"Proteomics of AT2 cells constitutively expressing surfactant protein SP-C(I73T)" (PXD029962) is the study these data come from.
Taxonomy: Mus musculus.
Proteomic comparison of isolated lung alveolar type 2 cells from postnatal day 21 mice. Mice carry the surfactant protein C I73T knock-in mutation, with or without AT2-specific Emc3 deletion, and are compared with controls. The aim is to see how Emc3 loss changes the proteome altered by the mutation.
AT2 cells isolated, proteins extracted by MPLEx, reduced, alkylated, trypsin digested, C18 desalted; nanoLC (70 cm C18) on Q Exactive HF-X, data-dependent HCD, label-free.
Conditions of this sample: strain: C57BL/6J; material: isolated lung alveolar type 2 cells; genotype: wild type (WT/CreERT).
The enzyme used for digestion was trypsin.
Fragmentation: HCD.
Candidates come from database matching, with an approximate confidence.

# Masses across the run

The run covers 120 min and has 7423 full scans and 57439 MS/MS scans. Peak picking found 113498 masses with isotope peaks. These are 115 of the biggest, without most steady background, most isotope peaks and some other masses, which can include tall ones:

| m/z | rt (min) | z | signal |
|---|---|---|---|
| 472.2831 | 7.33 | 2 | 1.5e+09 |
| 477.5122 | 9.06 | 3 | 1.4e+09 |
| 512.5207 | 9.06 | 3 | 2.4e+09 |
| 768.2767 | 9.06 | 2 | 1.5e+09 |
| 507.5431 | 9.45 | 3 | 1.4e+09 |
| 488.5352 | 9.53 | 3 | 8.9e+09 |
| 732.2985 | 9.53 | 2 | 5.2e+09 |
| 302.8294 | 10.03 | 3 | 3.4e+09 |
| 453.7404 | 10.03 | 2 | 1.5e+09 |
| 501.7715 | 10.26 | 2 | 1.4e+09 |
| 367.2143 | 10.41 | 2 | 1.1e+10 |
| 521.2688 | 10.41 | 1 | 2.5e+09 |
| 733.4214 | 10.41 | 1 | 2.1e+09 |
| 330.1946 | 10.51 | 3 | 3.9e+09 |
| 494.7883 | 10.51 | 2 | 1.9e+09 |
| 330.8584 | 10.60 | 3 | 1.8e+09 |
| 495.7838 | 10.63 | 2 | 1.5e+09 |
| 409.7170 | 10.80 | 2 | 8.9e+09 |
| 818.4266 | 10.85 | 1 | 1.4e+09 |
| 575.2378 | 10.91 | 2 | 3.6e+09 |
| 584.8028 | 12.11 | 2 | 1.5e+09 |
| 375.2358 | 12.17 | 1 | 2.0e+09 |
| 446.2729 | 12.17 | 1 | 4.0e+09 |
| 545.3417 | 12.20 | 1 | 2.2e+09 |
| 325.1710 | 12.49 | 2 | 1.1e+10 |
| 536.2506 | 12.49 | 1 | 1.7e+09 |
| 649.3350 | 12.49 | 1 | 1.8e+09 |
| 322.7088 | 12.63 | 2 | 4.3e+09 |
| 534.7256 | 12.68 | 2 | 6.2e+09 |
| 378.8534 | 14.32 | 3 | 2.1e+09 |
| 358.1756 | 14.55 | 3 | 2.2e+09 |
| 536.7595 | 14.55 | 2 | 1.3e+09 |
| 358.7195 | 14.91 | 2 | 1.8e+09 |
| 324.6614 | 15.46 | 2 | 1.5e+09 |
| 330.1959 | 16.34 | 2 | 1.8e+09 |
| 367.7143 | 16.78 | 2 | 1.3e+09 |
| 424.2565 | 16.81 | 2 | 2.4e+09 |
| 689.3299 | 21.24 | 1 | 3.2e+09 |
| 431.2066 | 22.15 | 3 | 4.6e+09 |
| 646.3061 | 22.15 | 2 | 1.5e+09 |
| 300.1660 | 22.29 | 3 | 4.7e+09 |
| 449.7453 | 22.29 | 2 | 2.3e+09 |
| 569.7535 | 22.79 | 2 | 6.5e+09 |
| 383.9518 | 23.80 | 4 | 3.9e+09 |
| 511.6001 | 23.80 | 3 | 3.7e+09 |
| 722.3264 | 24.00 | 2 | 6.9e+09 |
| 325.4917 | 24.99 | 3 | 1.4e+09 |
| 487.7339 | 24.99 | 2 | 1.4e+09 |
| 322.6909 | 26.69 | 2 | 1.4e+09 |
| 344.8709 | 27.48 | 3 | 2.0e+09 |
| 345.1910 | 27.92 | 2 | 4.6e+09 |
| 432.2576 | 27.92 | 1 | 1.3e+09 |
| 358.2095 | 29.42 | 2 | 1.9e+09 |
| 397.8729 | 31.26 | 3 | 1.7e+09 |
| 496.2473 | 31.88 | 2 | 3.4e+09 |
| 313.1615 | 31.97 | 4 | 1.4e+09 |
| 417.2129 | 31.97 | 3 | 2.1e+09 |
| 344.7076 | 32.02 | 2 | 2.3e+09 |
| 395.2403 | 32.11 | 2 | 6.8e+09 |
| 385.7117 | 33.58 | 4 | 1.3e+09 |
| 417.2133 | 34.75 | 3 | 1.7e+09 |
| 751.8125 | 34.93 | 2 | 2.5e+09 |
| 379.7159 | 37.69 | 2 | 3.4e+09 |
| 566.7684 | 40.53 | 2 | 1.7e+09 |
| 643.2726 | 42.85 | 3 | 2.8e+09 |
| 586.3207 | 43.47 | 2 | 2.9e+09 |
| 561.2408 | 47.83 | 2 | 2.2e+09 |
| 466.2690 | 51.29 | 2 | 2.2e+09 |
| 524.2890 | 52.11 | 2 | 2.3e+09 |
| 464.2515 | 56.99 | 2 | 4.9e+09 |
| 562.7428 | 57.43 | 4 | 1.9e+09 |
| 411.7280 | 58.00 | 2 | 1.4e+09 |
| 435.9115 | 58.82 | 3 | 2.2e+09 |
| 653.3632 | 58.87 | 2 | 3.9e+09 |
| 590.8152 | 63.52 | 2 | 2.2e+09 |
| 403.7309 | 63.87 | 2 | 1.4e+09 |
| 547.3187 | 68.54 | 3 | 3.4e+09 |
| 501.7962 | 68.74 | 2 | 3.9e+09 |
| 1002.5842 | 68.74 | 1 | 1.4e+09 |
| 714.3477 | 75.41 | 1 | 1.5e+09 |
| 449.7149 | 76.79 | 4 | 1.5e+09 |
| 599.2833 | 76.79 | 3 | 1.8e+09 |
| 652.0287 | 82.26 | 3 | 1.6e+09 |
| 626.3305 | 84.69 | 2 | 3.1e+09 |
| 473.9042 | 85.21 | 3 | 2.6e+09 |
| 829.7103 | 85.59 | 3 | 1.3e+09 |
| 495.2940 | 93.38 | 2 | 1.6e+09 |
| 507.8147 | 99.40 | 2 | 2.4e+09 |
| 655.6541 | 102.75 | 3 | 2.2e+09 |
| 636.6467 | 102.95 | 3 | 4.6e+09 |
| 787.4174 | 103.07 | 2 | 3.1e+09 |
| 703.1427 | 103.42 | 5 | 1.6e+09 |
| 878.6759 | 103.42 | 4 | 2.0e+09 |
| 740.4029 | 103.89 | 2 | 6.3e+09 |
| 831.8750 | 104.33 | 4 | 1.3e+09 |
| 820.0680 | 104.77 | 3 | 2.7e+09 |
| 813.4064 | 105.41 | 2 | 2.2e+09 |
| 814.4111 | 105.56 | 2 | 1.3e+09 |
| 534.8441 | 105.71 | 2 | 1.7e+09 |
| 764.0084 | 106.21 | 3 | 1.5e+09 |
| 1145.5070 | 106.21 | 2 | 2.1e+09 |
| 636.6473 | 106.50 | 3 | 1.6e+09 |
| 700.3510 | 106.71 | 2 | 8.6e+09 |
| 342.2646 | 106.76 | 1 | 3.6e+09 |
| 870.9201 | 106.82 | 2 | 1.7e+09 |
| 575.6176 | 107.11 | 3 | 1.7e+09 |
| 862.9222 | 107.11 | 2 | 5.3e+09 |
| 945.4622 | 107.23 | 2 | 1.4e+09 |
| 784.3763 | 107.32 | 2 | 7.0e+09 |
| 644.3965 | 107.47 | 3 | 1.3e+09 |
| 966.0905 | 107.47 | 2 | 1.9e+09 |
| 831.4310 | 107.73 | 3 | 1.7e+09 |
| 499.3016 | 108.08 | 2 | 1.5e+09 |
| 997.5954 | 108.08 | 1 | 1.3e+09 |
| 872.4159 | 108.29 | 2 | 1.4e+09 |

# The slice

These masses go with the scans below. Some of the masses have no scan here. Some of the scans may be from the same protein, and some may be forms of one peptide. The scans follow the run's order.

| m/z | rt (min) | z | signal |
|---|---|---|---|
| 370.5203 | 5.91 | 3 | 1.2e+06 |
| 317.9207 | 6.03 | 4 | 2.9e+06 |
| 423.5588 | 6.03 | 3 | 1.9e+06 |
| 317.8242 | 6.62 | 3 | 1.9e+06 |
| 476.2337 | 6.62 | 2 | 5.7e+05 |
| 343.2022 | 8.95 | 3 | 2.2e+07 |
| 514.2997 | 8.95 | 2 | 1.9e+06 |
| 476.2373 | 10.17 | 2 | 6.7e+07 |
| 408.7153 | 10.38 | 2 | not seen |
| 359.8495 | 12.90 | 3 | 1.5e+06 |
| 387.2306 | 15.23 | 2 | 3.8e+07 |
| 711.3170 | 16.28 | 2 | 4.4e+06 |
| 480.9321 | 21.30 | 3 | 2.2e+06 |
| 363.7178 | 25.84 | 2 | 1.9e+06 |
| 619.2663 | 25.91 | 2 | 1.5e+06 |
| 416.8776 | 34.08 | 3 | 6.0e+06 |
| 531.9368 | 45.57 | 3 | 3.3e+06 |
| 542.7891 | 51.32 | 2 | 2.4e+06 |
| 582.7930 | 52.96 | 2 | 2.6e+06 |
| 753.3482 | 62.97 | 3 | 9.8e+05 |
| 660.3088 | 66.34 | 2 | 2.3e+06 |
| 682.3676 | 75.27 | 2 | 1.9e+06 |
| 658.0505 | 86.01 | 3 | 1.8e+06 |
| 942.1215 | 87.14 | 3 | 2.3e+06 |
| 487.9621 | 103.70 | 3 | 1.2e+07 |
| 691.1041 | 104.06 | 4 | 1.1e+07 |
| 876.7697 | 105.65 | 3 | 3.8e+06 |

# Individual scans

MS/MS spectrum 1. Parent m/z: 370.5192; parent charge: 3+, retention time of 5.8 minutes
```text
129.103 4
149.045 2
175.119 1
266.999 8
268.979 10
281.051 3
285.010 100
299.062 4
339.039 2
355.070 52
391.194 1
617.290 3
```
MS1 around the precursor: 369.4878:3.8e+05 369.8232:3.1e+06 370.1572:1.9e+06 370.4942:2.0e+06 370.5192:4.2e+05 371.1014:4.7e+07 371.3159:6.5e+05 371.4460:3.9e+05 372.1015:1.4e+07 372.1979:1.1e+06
Leading candidate: KLM(ox)EEC(cam)KR
Assignment confidence: 0.60
Protein: Vesicle-associated membrane protein-associated protein A (Vapa, Q9WV55), if the peptide is right
Assignments: 175.119 (y1+)

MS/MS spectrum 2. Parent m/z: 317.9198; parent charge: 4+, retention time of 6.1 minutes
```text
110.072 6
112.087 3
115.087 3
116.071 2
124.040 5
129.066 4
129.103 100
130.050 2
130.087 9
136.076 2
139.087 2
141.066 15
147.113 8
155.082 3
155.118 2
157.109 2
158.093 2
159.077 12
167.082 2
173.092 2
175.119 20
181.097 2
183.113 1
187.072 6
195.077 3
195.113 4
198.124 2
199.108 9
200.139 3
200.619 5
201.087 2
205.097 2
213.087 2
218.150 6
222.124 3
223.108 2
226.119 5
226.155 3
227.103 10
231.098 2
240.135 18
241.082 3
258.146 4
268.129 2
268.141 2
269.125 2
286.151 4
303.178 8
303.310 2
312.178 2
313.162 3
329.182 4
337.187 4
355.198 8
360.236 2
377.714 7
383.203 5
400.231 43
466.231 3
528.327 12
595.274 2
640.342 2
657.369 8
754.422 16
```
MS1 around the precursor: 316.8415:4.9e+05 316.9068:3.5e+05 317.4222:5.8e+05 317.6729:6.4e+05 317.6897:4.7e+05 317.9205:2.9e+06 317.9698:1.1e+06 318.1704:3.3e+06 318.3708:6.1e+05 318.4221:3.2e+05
Leading candidate: AGEEKPEKPQR
Assignment confidence: 0.90
Protein: PEST proteolytic signal-containing nuclear protein (Pcnp, Q6P8I4)
Assignments: 112.087 (imm(R-NH3)), 129.066 (b2+), 157.109 (y1-H2O+), 158.093 (y1-NH3+), 175.119 (y1+), 200.619 (y3++), 286.151 (y2-NH3+), 303.178 (y2+), 337.187 (internal-EKP-H2O), 355.198 (internal-EKP), 377.714 (y6++), 383.203 (y3-NH3+), 400.231 (y3+), 528.327 (y4+), 595.274 (b6-NH3+), 640.342 (y5-NH3+), 657.369 (y5+), 754.422 (y6+)

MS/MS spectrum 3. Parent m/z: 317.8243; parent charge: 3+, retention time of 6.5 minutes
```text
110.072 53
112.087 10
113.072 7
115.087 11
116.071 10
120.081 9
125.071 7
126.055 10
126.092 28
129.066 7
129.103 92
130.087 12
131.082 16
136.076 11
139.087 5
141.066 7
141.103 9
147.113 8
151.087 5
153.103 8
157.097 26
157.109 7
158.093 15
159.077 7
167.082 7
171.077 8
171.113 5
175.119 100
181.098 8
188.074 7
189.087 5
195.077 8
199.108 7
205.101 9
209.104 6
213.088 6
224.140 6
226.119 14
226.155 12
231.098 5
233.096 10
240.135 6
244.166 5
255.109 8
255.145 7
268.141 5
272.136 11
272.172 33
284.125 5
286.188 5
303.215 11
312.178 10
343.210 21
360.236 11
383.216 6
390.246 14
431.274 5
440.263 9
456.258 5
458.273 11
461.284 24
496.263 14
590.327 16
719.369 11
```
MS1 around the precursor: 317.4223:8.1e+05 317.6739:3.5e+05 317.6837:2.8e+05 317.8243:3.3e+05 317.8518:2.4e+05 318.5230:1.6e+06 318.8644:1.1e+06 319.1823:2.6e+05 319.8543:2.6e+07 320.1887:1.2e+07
Leading candidate: TMEEASKR
Assignment confidence: 0.99
Protein: Glycylpeptide N-tetradecanoyltransferase 1 (Nmt1, O70310)
Assignments: 112.087 (imm(R-NH3)), 157.109 (y1-H2O+), 158.093 (y1-NH3+), 175.119 (y1+), 205.101 (a2+), 233.096 (b2+), 286.188 (y2-NH3+), 303.215 (y2+), 390.246 (y3+), 461.284 (y4+), 590.327 (y5+), 719.369 (y6+)

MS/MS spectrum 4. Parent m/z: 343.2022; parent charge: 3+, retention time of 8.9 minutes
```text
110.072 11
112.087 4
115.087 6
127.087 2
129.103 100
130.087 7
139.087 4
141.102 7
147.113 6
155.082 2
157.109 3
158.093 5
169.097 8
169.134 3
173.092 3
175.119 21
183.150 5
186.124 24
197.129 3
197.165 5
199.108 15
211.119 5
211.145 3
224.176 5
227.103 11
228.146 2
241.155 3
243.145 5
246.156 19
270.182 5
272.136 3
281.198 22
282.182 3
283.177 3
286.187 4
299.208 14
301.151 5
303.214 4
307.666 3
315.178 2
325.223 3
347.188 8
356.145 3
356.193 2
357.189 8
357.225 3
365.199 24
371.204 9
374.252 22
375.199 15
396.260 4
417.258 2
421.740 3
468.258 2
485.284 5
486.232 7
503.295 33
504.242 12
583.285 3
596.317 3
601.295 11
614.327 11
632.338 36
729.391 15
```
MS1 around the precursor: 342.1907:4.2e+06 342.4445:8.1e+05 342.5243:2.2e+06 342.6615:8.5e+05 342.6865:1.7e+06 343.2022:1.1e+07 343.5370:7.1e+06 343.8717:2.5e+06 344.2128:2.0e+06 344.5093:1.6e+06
Leading candidate: GKLPEEARK
Assignment confidence: 0.99
Protein: Glucose-6-phosphate isomerase (Gpi, P06745)
Assignments: 112.087 (imm(R-NH3)), 129.103 (y1-H2O+), 130.087 (y1-NH3+), 141.102 (b3-H2O++), 147.113 (y1+), 169.097 (b2-NH3+), 183.150 (internal-LP-CO), 186.124 (b2+), 199.108 (internal-PE-CO), 211.145 (internal-LP), 227.103 (internal-PE), 228.146 (internal-AR), 243.145 (y4-H2O++), 281.198 (b3-H2O+), 282.182 (b3-NH3+), 286.187 (y2-NH3+), 299.208 (b3+), 303.214 (y2+), 307.666 (y5-H2O++), 356.145 (internal-PEE), 356.193 (y6-H2O++), 357.189 (internal-EAR), 357.225 (y3-NH3+), 365.199 (y6++), 374.252 (y3+), 396.260 (b4+), 421.740 (y7++), 485.284 (y4-H2O+), 486.232 (internal-EEAR), 503.295 (y4+), 583.285 (internal-PEEAR), 614.327 (y5-H2O+), 632.338 (y5+), 729.391 (y6+)

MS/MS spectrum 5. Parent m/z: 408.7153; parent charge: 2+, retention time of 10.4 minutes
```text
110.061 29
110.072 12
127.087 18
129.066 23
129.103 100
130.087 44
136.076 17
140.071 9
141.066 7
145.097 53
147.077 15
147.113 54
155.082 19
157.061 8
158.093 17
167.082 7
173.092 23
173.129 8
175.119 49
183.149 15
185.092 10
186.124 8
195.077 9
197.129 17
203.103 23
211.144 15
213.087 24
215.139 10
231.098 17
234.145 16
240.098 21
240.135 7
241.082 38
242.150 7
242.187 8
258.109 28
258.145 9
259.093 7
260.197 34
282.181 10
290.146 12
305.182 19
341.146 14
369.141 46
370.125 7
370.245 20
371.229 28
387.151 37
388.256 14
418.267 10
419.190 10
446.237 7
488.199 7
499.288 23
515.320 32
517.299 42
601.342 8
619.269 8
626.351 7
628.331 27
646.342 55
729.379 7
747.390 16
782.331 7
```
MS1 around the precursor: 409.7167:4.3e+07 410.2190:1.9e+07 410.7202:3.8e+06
Leading candidate: ELQEAAR
Assignment confidence: 0.40
Alternatives: EQLEAAR 0.10; QGNQELK 0.10
Protein: Drebrin-like protein (Dbnl, Q62418), if the peptide is right
Assignments, taking the likeliest candidate: 158.093 (y1-NH3+), 175.119 (y1+), 215.139 (a2+), 446.237 (y4+)

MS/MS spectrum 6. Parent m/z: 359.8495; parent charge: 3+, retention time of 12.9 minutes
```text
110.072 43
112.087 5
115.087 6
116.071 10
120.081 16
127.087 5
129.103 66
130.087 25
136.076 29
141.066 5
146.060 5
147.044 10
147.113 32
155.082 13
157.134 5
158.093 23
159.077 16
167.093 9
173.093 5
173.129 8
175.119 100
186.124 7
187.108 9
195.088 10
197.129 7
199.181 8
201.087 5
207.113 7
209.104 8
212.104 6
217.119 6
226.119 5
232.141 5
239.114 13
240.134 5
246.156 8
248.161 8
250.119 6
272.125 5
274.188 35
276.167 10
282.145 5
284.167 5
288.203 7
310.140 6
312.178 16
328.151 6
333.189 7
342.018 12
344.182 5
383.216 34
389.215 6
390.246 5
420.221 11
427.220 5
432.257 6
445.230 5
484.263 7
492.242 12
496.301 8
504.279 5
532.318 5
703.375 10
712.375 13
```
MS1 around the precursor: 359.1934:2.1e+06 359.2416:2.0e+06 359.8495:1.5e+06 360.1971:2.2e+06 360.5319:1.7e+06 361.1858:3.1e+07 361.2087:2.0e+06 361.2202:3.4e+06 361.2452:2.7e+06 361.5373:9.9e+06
Leading candidate: NYPGEKDVR
Assignment confidence: 0.95
Protein: Sushi domain-containing protein 2 (Susd2, Q9DBX3)
Assignments: 112.087 (imm(R-NH3)), 136.076 (imm(Y)), 158.093 (y1-NH3+), 175.119 (y1+), 250.119 (a2+), 274.188 (y2+), 389.215 (y3+), 703.375 (y6+)

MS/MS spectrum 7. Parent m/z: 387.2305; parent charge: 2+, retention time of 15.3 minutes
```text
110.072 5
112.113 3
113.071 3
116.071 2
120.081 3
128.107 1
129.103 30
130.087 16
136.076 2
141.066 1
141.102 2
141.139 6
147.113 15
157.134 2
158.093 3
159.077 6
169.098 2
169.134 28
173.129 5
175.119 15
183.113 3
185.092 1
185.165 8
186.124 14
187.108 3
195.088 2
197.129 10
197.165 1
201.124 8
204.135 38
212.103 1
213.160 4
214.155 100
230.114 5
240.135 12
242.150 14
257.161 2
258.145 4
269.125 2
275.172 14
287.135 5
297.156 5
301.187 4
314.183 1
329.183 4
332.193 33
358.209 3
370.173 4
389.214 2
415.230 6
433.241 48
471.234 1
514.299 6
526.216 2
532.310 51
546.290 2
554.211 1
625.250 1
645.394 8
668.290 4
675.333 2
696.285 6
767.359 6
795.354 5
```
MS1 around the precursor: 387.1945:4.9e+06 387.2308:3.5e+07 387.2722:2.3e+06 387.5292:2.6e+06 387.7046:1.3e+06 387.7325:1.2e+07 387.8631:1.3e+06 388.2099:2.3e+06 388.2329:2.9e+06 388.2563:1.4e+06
Leading candidate: QLKADAK
Assignment confidence: 0.40
Alternatives: VTQIGQK 0.10
Another sequence also explains some of the peaks.
Protein: E3 ubiquitin-protein ligase RNF128 (Rnf128, Q9D304), if the peptide is right
Assignments, taking the likeliest candidate: 129.103 (y1-H2O+), 130.087 (y1-NH3+), 147.113 (y1+), 201.124 (y2-NH3+), 214.155 (a2+), 242.150 (b2+), 258.145 (y5-NH3++), 514.299 (y5-H2O+), 532.310 (y5+), 645.394 (y6+)

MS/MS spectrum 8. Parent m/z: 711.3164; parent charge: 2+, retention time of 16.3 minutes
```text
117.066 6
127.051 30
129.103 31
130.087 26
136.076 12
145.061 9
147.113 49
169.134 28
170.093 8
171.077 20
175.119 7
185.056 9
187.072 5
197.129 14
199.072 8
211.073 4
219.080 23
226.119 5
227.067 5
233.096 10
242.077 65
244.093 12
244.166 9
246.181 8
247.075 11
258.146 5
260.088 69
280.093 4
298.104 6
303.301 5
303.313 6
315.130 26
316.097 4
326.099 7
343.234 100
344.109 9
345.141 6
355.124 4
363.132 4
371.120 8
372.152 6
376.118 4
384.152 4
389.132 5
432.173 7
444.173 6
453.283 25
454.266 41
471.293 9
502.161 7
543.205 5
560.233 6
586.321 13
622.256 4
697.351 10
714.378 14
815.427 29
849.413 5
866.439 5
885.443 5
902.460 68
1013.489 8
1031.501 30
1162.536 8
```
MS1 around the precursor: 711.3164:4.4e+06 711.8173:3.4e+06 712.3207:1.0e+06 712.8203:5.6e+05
Leading candidate: GSDMESTQDQPVK
Assignment confidence: 0.99
Protein: Glycylpeptide N-tetradecanoyltransferase 1 (Nmt1, O70310)
Assignments: 117.066 (a2+), 127.051 (b2-H2O+), 129.103 (y1-H2O+), 130.087 (y1-NH3+), 145.061 (b2+), 147.113 (y1+), 169.134 (internal-PV-CO), 197.129 (internal-PV), 219.080 (internal-DM-CO), 226.119 (internal-QP), 242.077 (b3-H2O+), 244.093 (internal-QD), 246.181 (y2+), 247.075 (internal-DM), 260.088 (b3+), 343.234 (y3+), 345.141 (internal-TQD), 372.152 (internal-QDQ), 376.118 (internal-DME), 432.173 (internal-STQD), 453.283 (y4-H2O+), 454.266 (y4-NH3+), 471.293 (y4+), 502.161 (b5-H2O+), 586.321 (y5+), 697.351 (y6-NH3+), 714.378 (y6+), 815.427 (y7+), 902.460 (y8+), 1013.489 (y9-H2O+), 1031.501 (y9+), 1162.536 (y10+)

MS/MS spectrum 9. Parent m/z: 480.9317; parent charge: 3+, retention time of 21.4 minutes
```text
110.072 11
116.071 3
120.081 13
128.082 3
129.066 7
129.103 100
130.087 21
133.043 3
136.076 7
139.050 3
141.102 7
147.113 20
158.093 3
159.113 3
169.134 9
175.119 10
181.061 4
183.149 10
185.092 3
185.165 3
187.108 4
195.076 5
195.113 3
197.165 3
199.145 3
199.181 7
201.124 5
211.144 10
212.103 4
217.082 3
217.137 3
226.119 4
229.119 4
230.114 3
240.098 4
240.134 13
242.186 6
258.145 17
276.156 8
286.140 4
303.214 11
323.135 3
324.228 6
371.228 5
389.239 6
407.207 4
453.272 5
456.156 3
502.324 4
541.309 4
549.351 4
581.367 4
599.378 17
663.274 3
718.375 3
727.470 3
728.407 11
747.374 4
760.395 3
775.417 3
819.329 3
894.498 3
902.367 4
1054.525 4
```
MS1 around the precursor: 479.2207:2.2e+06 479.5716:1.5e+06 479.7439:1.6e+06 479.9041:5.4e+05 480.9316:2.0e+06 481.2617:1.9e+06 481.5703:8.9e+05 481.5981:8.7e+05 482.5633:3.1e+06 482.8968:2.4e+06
Leading candidate: LLQTQEPVNDKR
Assignment confidence: 0.90
Protein: Coiled-coil domain-containing protein 181 (Ccdc181, Q80ZU5)
Assignments: 158.093 (y1-NH3+), 175.119 (y1+), 199.181 (a2+), 303.214 (y2+), 728.407 (y6+)

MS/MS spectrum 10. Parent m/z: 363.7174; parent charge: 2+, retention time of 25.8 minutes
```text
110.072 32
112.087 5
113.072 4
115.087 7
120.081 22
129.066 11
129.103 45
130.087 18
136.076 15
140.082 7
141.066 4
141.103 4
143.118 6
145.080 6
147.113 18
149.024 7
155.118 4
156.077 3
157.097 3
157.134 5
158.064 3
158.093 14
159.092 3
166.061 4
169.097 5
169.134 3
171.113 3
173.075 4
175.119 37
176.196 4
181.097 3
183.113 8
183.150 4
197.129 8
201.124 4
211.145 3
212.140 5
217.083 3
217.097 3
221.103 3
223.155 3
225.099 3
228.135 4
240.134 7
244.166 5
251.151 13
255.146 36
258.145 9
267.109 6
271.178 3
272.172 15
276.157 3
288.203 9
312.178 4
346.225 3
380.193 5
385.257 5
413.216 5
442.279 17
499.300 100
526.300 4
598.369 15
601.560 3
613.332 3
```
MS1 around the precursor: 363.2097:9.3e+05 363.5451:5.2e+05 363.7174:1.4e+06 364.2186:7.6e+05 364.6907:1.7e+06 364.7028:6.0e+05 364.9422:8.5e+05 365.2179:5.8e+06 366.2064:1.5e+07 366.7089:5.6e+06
Leading candidate: GAVGGLPR
Assignment confidence: 0.98
Protein: Solute carrier family 25 member 35 (Slc25a35, Q5SWT3)
Assignments: 112.087 (imm(R-NH3)), 129.066 (b2+), 129.103 (internal-VG-CO), 143.118 (internal-AV-CO), 157.097 (internal-VG), 158.093 (y1-NH3+), 171.113 (internal-AV), 175.119 (y1+), 183.150 (internal-LP-CO), 211.145 (internal-LP), 228.135 (b3+), 255.146 (y2-NH3+), 272.172 (y2+), 385.257 (y3+), 442.279 (y4+), 499.300 (y5+), 598.369 (y6+)

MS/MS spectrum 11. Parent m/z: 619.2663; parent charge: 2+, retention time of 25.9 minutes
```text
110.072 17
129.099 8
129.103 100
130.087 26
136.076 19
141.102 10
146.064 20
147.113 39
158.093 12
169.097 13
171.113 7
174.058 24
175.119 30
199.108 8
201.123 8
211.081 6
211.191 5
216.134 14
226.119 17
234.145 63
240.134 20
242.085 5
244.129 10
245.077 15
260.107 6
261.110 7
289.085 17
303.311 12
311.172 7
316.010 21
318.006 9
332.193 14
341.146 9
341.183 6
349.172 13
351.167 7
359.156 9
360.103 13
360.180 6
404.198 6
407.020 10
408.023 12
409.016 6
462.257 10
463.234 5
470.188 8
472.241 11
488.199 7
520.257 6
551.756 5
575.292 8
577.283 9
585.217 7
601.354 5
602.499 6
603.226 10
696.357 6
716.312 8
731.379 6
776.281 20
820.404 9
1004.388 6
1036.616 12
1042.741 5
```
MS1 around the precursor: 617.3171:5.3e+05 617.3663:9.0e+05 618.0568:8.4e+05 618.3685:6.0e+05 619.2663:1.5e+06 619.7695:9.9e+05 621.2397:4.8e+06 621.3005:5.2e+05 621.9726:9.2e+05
Leading candidate: (ac)-MDEDKDIDSK
Assignment confidence: 0.99
Protein: Coiled-coil domain-containing protein 181 (Ccdc181, Q80ZU5)
Assignments: 129.103 (y1-H2O+), 130.087 (y1-NH3+), 146.064 (a1+), 147.113 (y1+), 174.058 (b1+), 216.134 (y2-H2O+), 234.145 (y2+), 289.085 (b2+), 349.172 (y3+), 359.156 (internal-DKD), 360.103 (internal-DED), 462.257 (y4+), 472.241 (internal-DKDI), 488.199 (internal-DEDK), 577.283 (y5+), 776.281 (b6+), 820.404 (y7+), 1004.388 (b8+)

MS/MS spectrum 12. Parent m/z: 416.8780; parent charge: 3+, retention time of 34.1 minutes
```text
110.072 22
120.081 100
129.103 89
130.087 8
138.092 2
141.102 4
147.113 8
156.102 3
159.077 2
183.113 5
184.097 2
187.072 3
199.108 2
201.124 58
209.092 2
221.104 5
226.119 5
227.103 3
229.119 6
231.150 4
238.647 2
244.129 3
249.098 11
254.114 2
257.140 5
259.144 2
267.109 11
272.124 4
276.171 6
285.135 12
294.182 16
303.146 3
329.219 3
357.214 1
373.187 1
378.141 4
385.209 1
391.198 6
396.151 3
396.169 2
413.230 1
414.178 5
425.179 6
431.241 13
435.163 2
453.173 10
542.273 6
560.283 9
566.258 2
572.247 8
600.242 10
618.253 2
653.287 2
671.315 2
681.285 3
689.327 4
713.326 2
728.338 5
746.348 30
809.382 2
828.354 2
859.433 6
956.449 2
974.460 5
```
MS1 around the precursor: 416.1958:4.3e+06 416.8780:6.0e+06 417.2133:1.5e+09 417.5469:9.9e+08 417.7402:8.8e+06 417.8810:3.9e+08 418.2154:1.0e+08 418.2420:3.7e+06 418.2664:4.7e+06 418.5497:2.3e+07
Leading candidate: KM(ox)QREHEFK
Assignment confidence: 0.80
Alternatives: KM(ox)QREEHFK 0.10
These differ by one swap of neighbours.
Protein: Uncharacterized protein C4orf54 homolog (E0CYV9), if the peptide is right
Assignments, taking the likeliest candidate: 110.072 (imm(H)), 120.081 (imm(F)), 129.103 (y1-H2O+), 130.087 (y1-NH3+), 147.113 (y1+), 276.171 (y2-H2O+), 294.182 (y2+), 378.141 (internal-EHE-H2O), 396.151 (internal-EHE), 396.169 (internal-HEF-H2O), 414.178 (internal-HEF), 542.273 (y4-H2O+), 560.283 (y4+), 671.315 (y5-H2O+), 689.327 (b5+), 809.382 (b6-NH3+), 956.449 (y7-NH3+)

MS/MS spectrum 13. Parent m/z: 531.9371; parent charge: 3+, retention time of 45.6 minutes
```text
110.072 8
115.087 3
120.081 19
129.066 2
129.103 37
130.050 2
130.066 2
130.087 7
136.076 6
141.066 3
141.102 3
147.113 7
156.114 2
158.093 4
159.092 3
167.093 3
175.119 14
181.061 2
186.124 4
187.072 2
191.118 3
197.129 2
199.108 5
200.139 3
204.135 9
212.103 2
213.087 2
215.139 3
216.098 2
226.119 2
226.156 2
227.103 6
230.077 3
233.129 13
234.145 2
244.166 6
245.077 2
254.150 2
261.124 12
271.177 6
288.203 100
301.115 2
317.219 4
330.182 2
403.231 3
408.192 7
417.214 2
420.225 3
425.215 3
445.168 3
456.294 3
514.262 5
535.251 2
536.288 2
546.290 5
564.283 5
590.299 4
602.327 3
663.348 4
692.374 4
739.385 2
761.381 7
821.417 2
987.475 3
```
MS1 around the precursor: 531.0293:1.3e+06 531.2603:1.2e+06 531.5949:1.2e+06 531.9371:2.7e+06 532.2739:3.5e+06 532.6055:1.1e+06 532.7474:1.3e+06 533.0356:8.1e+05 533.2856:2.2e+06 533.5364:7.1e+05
Leading candidate: AKPYFPESQNDIGK
Assignment confidence: 0.99
Protein: Ankyrin-3 (Ank3, G5E8K5)
Assignments: 120.081 (imm(F)), 129.103 (y1-H2O+), 130.087 (y1-NH3+), 136.076 (imm(Y)), 147.113 (y1+), 186.124 (y2-H2O+), 200.139 (b2+), 204.135 (y2+), 317.219 (y3+), 417.214 (b7++), 546.290 (y5+), 590.299 (b5-NH3+), 761.381 (y7+), 987.475 (y9+)

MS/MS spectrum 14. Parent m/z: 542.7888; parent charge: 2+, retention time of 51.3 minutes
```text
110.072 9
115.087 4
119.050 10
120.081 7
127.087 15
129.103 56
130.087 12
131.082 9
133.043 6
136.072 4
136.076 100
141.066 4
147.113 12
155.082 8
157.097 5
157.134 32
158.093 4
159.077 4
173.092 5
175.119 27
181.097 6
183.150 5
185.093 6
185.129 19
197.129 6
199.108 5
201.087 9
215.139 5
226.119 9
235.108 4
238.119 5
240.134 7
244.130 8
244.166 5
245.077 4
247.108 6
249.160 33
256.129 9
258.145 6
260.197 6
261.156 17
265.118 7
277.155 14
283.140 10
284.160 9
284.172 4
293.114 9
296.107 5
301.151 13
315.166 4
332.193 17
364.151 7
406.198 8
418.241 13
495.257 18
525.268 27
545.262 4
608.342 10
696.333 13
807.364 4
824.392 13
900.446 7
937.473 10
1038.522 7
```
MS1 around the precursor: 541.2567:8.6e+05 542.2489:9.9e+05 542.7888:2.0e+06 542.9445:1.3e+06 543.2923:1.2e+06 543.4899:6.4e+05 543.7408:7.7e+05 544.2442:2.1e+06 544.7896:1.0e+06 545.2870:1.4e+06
Leading candidate: LAEYLYANK
Assignment confidence: 0.99
Protein: NAD-dependent malic enzyme, mitochondrial (Me2, Q99KE1)
Assignments: 129.103 (y1-H2O+), 130.087 (y1-NH3+), 136.076 (imm(Y)), 147.113 (y1+), 157.134 (a2+), 185.129 (b2+), 244.130 (y2-NH3+), 261.156 (y2+), 315.166 (y3-NH3+), 332.193 (y3+), 364.151 (internal-AEY), 406.198 (internal-EYL), 495.257 (y4+), 608.342 (y5+), 900.446 (y7+)

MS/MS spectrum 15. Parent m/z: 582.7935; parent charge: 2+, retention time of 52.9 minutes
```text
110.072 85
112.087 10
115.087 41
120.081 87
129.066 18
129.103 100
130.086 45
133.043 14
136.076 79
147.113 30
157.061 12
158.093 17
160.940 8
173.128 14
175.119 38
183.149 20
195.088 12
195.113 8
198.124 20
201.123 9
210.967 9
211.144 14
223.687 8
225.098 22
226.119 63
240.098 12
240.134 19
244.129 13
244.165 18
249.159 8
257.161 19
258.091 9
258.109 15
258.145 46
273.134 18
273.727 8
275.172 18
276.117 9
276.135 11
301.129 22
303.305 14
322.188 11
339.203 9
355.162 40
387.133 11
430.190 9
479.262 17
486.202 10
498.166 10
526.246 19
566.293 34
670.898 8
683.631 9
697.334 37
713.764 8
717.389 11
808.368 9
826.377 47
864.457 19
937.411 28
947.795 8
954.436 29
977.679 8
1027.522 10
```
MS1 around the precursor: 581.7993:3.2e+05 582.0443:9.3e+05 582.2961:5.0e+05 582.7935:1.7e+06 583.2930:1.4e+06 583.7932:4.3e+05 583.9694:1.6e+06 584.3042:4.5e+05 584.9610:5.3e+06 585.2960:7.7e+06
Leading candidate: LPQEMSGFQK
Assignment confidence: 0.99
Protein: Complement component receptor 1-like protein (Cr1l, Q64735)
Assignments: 120.081 (imm(F)), 129.103 (y1-H2O+), 130.086 (y1-NH3+), 147.113 (y1+), 183.149 (a2+), 211.144 (b2+), 257.161 (y2-H2O+), 258.145 (y2-NH3+), 275.172 (y2+), 339.203 (b3+), 355.162 (internal-PQE), 479.262 (y4+), 486.202 (internal-PQEM), 526.246 (y9++), 566.293 (y5+), 697.334 (y6+), 808.368 (y7-H2O+), 826.377 (y7+), 937.411 (y8-NH3+), 954.436 (y8+)

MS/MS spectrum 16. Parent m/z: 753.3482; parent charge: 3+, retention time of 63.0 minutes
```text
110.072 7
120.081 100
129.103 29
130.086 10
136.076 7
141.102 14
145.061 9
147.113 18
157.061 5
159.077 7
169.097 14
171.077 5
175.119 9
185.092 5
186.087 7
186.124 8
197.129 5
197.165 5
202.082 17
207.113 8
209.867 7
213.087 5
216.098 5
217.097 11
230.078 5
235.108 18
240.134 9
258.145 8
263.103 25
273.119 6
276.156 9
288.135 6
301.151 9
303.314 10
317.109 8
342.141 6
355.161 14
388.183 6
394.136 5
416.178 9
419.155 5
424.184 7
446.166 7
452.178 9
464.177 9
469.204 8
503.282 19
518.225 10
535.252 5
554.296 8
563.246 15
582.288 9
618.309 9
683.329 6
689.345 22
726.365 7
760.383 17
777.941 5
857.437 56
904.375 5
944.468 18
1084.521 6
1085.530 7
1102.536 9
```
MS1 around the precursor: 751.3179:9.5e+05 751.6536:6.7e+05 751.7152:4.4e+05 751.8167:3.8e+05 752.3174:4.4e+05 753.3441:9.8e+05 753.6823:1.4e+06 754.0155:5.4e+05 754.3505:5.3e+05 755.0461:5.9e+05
Leading candidate: FDSNVSGQSSFGTSPAADNIEK
Assignment confidence: 0.99
Protein: OCIA domain-containing protein 1 (Ociad1, Q9CRD0)
Assignments: 120.081 (imm(F)), 129.103 (y1-H2O+), 130.086 (y1-NH3+), 141.102 (internal-PA-CO), 145.061 (internal-SG), 147.113 (y1+), 159.077 (internal-GT), 169.097 (internal-PA), 185.092 (internal-SP), 186.087 (internal-GQ), 202.082 (internal-SN), 216.098 (internal-QS), 230.078 (internal-DN), 235.108 (a2+), 240.134 (internal-PAA), 258.145 (y2-H2O+), 263.103 (b2+), 273.119 (internal-SGQ), 276.156 (y2+), 301.151 (internal-SNV), 317.109 (internal-DSN), 355.161 (internal-PAAD), 388.183 (internal-SNVS), 416.178 (internal-DSNV), 446.166 (b4-H2O+), 464.177 (b4+), 469.204 (internal-PAADN), 503.282 (y4+), 535.252 (a5+), 563.246 (b5+), 582.288 (internal-PAADNI), 618.309 (y5+), 689.345 (y6+), 760.383 (y7+), 857.437 (y8+), 904.375 (b9-H2O+), 944.468 (y9+), 1084.521 (y11-H2O+), 1085.530 (y11-H2O+ isotope), 1102.536 (y11+)

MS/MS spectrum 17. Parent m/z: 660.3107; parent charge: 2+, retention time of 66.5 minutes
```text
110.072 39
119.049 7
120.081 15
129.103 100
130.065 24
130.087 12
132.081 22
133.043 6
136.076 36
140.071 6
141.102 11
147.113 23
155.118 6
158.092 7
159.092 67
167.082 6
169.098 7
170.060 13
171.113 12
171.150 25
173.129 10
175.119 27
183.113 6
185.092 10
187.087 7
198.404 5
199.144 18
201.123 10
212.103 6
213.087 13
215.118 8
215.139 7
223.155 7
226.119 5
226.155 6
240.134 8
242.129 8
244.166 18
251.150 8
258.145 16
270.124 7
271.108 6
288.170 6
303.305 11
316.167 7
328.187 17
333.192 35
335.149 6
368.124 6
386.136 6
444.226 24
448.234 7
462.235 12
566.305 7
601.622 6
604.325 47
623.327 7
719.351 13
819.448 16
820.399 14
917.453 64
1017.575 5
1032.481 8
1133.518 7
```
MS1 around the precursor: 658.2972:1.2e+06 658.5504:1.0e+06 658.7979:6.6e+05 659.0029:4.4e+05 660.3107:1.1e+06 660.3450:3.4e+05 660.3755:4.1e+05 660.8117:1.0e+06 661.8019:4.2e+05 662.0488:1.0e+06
Leading candidate: WTDPTDGVIC(cam)R
Assignment confidence: 0.99
Protein: Sushi domain-containing protein 2 (Susd2, Q9DBX3)
Assignments: 133.043 (imm(C(cam))), 158.092 (y1-NH3+), 159.092 (imm(W)), 175.119 (y1+), 270.124 (b2-H2O+), 335.149 (y2+), 448.234 (y3+), 604.325 (y5+), 719.351 (y6+), 820.399 (y7+), 917.453 (y8+), 1032.481 (y9+), 1133.518 (y10+)

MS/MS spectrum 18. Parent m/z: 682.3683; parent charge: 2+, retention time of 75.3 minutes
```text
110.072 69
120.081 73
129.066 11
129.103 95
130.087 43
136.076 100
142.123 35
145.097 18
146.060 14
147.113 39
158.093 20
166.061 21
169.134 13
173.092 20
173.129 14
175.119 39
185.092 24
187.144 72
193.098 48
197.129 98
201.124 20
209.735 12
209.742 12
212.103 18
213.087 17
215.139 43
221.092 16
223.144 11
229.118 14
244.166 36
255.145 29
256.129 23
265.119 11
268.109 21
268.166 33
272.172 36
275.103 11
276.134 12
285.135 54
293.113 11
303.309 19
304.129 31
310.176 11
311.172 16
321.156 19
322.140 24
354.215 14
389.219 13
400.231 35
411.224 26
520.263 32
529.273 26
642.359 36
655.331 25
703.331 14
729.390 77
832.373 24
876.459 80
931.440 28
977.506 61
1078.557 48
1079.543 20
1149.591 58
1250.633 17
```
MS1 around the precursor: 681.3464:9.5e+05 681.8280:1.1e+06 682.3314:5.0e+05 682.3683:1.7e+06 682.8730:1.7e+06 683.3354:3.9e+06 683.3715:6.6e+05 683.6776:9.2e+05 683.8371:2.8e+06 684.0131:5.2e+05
Leading candidate: ITATTFSLEQPR
Assignment confidence: 0.99
Protein: Uroplakin-3b (Upk3b, Q80YF6)
Assignments: 120.081 (imm(F)), 145.097 (internal-TA-CO), 158.093 (y1-NH3+), 173.092 (internal-TA), 173.129 (internal-SL-CO), 175.119 (y1+), 187.144 (a2+), 197.129 (b2-H2O+), 201.124 (internal-SL), 215.139 (b2+), 255.145 (y2-NH3+), 268.166 (b3-H2O+), 272.172 (y2+), 400.231 (y3+), 529.273 (y4+), 642.359 (y5+), 729.390 (y6+), 876.459 (y7+), 977.506 (y8+), 1078.557 (y9+), 1149.591 (y10+), 1250.633 (y11+)
Probable co-eluting peptide: GYTLVEYETYK (2+), giving 147.113 (y1+), 221.092 (b2+), 310.176 (y2+), 322.140 (b3+), 411.224 (y3+), 703.331 (y5+), 832.373 (y6+), 931.440 (y7+)

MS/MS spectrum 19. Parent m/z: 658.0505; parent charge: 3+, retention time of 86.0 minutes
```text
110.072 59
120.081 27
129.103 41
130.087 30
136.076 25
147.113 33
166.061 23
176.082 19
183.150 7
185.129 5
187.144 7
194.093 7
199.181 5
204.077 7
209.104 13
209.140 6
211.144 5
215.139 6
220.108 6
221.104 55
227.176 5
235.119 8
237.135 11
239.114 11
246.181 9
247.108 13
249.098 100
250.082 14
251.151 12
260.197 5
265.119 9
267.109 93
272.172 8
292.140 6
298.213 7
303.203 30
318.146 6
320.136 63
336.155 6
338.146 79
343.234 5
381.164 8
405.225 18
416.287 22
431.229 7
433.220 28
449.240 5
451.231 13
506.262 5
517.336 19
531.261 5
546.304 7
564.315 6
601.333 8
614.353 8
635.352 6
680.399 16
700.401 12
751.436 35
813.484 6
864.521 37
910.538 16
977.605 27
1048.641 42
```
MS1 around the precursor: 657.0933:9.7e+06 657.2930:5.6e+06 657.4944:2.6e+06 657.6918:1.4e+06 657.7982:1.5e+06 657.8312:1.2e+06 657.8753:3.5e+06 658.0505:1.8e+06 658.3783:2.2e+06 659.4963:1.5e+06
Leading candidate: KILGN(deam)KATFSPIVTVEPR selected as M+1
Assignment confidence: 0.75
Protein: Ankyrin-3 (Ank3, G5E8K5), if the peptide is right
Assignments: 120.081 (imm(F)), 272.172 (y2+), 564.315 (y10-NH3++), 601.333 (y5+), 700.401 (y6+), 813.484 (y7+), 910.538 (y8+)

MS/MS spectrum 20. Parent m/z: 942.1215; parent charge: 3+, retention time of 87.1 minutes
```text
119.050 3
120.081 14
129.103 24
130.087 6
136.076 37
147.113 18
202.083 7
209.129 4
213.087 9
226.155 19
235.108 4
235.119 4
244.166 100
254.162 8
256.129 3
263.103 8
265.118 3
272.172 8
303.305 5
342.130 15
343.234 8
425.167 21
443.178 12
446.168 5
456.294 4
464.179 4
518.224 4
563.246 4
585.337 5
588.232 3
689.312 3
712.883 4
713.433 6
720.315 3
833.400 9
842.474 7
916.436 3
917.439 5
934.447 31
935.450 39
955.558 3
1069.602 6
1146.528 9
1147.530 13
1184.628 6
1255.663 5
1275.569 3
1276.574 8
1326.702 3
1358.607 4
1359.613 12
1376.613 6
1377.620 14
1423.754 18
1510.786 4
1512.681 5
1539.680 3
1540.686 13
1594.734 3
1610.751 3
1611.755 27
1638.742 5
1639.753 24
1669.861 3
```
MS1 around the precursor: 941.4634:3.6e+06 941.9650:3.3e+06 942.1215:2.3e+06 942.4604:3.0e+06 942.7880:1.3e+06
Against scan 16, the neutral mass is about 566.32 Da heavier. Shared peaks include scan 16's b2+, b4+ and b5+. Moved by the same mass: that scan's y1+ to 713.433 (y6+ here), y2+ to 842.474 (y7+ here), y4+ to 1069.602 (y9+ here), y5+ to 1184.628 (y10+ here), y6+ to 1255.663 (y11+ here).
Leading candidate: FDSNVSGQSSFGTSPAADNIEKEALPR
Assignment confidence: 0.99
Protein: OCIA domain-containing protein 1 (Ociad1, Q9CRD0)
Assignments: 120.081 (imm(F)), 235.108 (a2+), 254.162 (y2-H2O+), 263.103 (b2+), 272.172 (y2+), 446.168 (b4-H2O+), 456.294 (y4+), 464.179 (b4+), 563.246 (b5+), 585.337 (y5+), 713.433 (y6+), 842.474 (y7+), 955.558 (y8+), 1069.602 (y9+), 1184.628 (y10+), 1255.663 (y11+), 1326.702 (y12+), 1423.754 (y13+), 1510.786 (y14+)

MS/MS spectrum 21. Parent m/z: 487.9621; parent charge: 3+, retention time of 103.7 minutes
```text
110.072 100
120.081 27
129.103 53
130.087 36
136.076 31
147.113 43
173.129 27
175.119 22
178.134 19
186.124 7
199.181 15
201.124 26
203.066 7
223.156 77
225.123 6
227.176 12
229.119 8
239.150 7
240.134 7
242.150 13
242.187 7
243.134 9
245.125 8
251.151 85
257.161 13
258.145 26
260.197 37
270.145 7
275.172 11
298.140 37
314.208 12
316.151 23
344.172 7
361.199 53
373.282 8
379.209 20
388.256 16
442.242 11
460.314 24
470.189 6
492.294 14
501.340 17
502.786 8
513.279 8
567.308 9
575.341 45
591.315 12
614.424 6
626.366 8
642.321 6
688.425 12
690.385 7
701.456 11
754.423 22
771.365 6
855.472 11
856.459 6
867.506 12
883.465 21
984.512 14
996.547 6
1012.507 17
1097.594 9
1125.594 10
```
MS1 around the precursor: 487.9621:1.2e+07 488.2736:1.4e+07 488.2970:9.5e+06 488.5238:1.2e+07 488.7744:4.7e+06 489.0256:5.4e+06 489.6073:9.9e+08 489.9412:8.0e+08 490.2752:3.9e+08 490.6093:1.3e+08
Leading candidate: YGKLEVASLLLQK
Assignment confidence: 0.99
Protein: Ankyrin-3 (Ank3, G5E8K5)
Assignments: 129.103 (y1-H2O+), 130.087 (y1-NH3+), 136.076 (imm(Y)), 147.113 (y1+), 257.161 (y2-H2O+), 258.145 (y2-NH3+), 275.172 (y2+), 388.256 (y3+), 492.294 (y9-NH3++), 501.340 (y4+), 591.315 (b5+), 614.424 (y5+), 690.385 (b6+), 701.456 (y6+)

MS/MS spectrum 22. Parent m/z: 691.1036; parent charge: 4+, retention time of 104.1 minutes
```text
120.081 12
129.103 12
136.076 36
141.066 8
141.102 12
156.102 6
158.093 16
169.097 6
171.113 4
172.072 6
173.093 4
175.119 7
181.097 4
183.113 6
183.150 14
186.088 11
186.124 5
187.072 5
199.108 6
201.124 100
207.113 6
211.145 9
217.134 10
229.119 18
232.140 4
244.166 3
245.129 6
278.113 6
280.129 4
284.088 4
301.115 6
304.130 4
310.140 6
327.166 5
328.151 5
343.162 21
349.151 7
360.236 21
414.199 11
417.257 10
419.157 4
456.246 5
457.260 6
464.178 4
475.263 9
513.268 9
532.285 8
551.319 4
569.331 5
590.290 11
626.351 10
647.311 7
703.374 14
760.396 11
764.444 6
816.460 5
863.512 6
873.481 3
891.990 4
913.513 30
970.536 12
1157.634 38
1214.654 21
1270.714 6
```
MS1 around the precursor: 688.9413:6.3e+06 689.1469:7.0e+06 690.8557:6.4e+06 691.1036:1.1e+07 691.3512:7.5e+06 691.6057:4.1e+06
Leading candidate: no peptide assigned

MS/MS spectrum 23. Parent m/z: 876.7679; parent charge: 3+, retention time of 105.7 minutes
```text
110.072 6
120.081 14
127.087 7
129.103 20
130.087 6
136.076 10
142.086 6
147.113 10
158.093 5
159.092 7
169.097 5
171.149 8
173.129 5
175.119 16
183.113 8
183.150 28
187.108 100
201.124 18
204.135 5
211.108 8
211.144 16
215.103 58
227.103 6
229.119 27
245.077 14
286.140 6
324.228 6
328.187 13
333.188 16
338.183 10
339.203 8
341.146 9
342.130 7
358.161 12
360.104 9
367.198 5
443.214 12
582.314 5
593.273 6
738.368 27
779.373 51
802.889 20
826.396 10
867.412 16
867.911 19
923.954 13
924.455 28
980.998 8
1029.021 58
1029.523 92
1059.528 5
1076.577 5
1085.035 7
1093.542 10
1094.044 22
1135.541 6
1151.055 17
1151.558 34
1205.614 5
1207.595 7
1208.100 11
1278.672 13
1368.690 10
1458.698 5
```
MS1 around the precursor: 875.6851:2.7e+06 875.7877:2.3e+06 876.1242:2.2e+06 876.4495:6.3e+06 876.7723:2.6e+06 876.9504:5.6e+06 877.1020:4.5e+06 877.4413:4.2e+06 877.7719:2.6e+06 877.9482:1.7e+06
Leading candidate: DVIDEPIIEEPSRLQDSVMEASR
Assignment confidence: 0.99
Protein: Double-strand-break repair protein rad21 homolog (Rad21, Q61550)
Assignments: 158.093 (y1-NH3+), 175.119 (y1+), 183.150 (internal-PI-CO), 187.108 (a2+), 201.124 (internal-ID-CO), 211.144 (internal-PI), 215.103 (b2+), 227.103 (internal-EP), 229.119 (internal-ID), 245.077 (internal-DE), 324.228 (internal-PII), 328.187 (b3+), 333.188 (y3+), 342.130 (internal-DEP), 358.161 (internal-IDE), 443.214 (b4+), 582.314 (internal-PIIEE), 593.273 (y5+), 738.368 (y13++), 779.373 (y7+), 802.889 (y14++), 867.412 (y15++), 867.911 (y15++ isotope), 923.954 (y16++), 924.455 (y16++ isotope), 1029.021 (y18++), 1029.523 (y18++ isotope), 1085.035 (y19-NH3++), 1093.542 (y19++), 1094.044 (y19++ isotope), 1135.541 (y10+), 1151.055 (y20++), 1151.558 (y20++ isotope), 1207.595 (y21++), 1208.100 (y21++ isotope), 1458.698 (y13-NH3+)

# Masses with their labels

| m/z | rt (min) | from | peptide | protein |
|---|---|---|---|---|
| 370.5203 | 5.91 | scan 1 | KLM(ox)EEC(cam)KR (uncertain) | Vapa, if the peptide is right |
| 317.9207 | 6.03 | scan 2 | AGEEKPEKPQR | Pcnp |
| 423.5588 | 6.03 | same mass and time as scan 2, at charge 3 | AGEEKPEKPQR | Pcnp |
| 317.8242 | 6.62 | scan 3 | TMEEASKR | Nmt1 |
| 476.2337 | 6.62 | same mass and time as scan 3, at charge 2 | TMEEASKR | Nmt1 |
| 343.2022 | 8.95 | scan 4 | GKLPEEARK | Gpi |
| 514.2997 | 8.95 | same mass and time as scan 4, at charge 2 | GKLPEEARK | Gpi |
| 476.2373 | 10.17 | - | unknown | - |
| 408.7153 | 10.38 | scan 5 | ELQEAAR (only a guess) | Dbnl, if the peptide is right |
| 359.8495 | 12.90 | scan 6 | NYPGEKDVR | Susd2 |
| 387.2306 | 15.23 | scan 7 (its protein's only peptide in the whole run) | QLKADAK (only a guess) | Rnf128, if the peptide is right (rests on one peptide) |
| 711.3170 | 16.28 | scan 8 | GSDMESTQDQPVK | Nmt1 |
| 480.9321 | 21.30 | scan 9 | LLQTQEPVNDKR | Ccdc181 |
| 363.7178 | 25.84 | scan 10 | GAVGGLPR | Slc25a35 |
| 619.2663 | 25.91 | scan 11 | (ac)-MDEDKDIDSK | Ccdc181 |
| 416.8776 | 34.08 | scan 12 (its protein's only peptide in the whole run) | KM(ox)QREHEFK (uncertain) | Uncharacterized protein C4orf54 homolog (E0CYV9), if the peptide is right (rests on one peptide) |
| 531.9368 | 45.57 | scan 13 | AKPYFPESQNDIGK | Ank3 |
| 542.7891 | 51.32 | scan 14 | LAEYLYANK | Me2 |
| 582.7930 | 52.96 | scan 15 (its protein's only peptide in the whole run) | LPQEMSGFQK | Cr1l (rests on one peptide) |
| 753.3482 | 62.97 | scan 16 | FDSNVSGQSSFGTSPAADNIEK | Ociad1 |
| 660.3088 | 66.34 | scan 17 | WTDPTDGVIC(cam)R | Susd2 |
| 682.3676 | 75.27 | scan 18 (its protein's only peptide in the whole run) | ITATTFSLEQPR | Upk3b (rests on one peptide) |
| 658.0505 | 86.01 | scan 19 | KILGN(deam)KATFSPIVTVEPR selected as M+1 (uncertain) | Ank3, if the peptide is right |
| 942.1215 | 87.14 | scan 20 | FDSNVSGQSSFGTSPAADNIEKEALPR | Ociad1 |
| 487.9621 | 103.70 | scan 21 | YGKLEVASLLLQK | Ank3 |
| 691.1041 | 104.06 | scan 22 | unknown | - |
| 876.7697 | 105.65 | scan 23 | DVIDEPIIEEPSRLQDSVMEASR | Rad21 |

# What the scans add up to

- Scans 3 and 8: 2 peptides of Glycylpeptide N-tetradecanoyltransferase 1 (Nmt1, O70310). These scans cover residues 68-80 and 108-115 of its 496 residues.
- Scans 6 and 17: 2 peptides of Sushi domain-containing protein 2 (Susd2, Q9DBX3). These scans cover residues 83-93 and 253-261 of its 820 residues.
- Scans 9 and 11: 2 peptides of Coiled-coil domain-containing protein 181 (Ccdc181, Q80ZU5). These scans cover residues 1-10 and 137-148 of its 509 residues.
- Scans 13 and 21: 2 peptides of Ankyrin-3 (Ank3, G5E8K5). These scans cover residues 558-570 and 1848-1861 of its 1961 residues. Scan 19 may belong here too.
- Scans 16 and 20: 2 peptides of OCIA domain-containing protein 1 (Ociad1, Q9CRD0). These scans cover residues 134-160 of its 247 residues.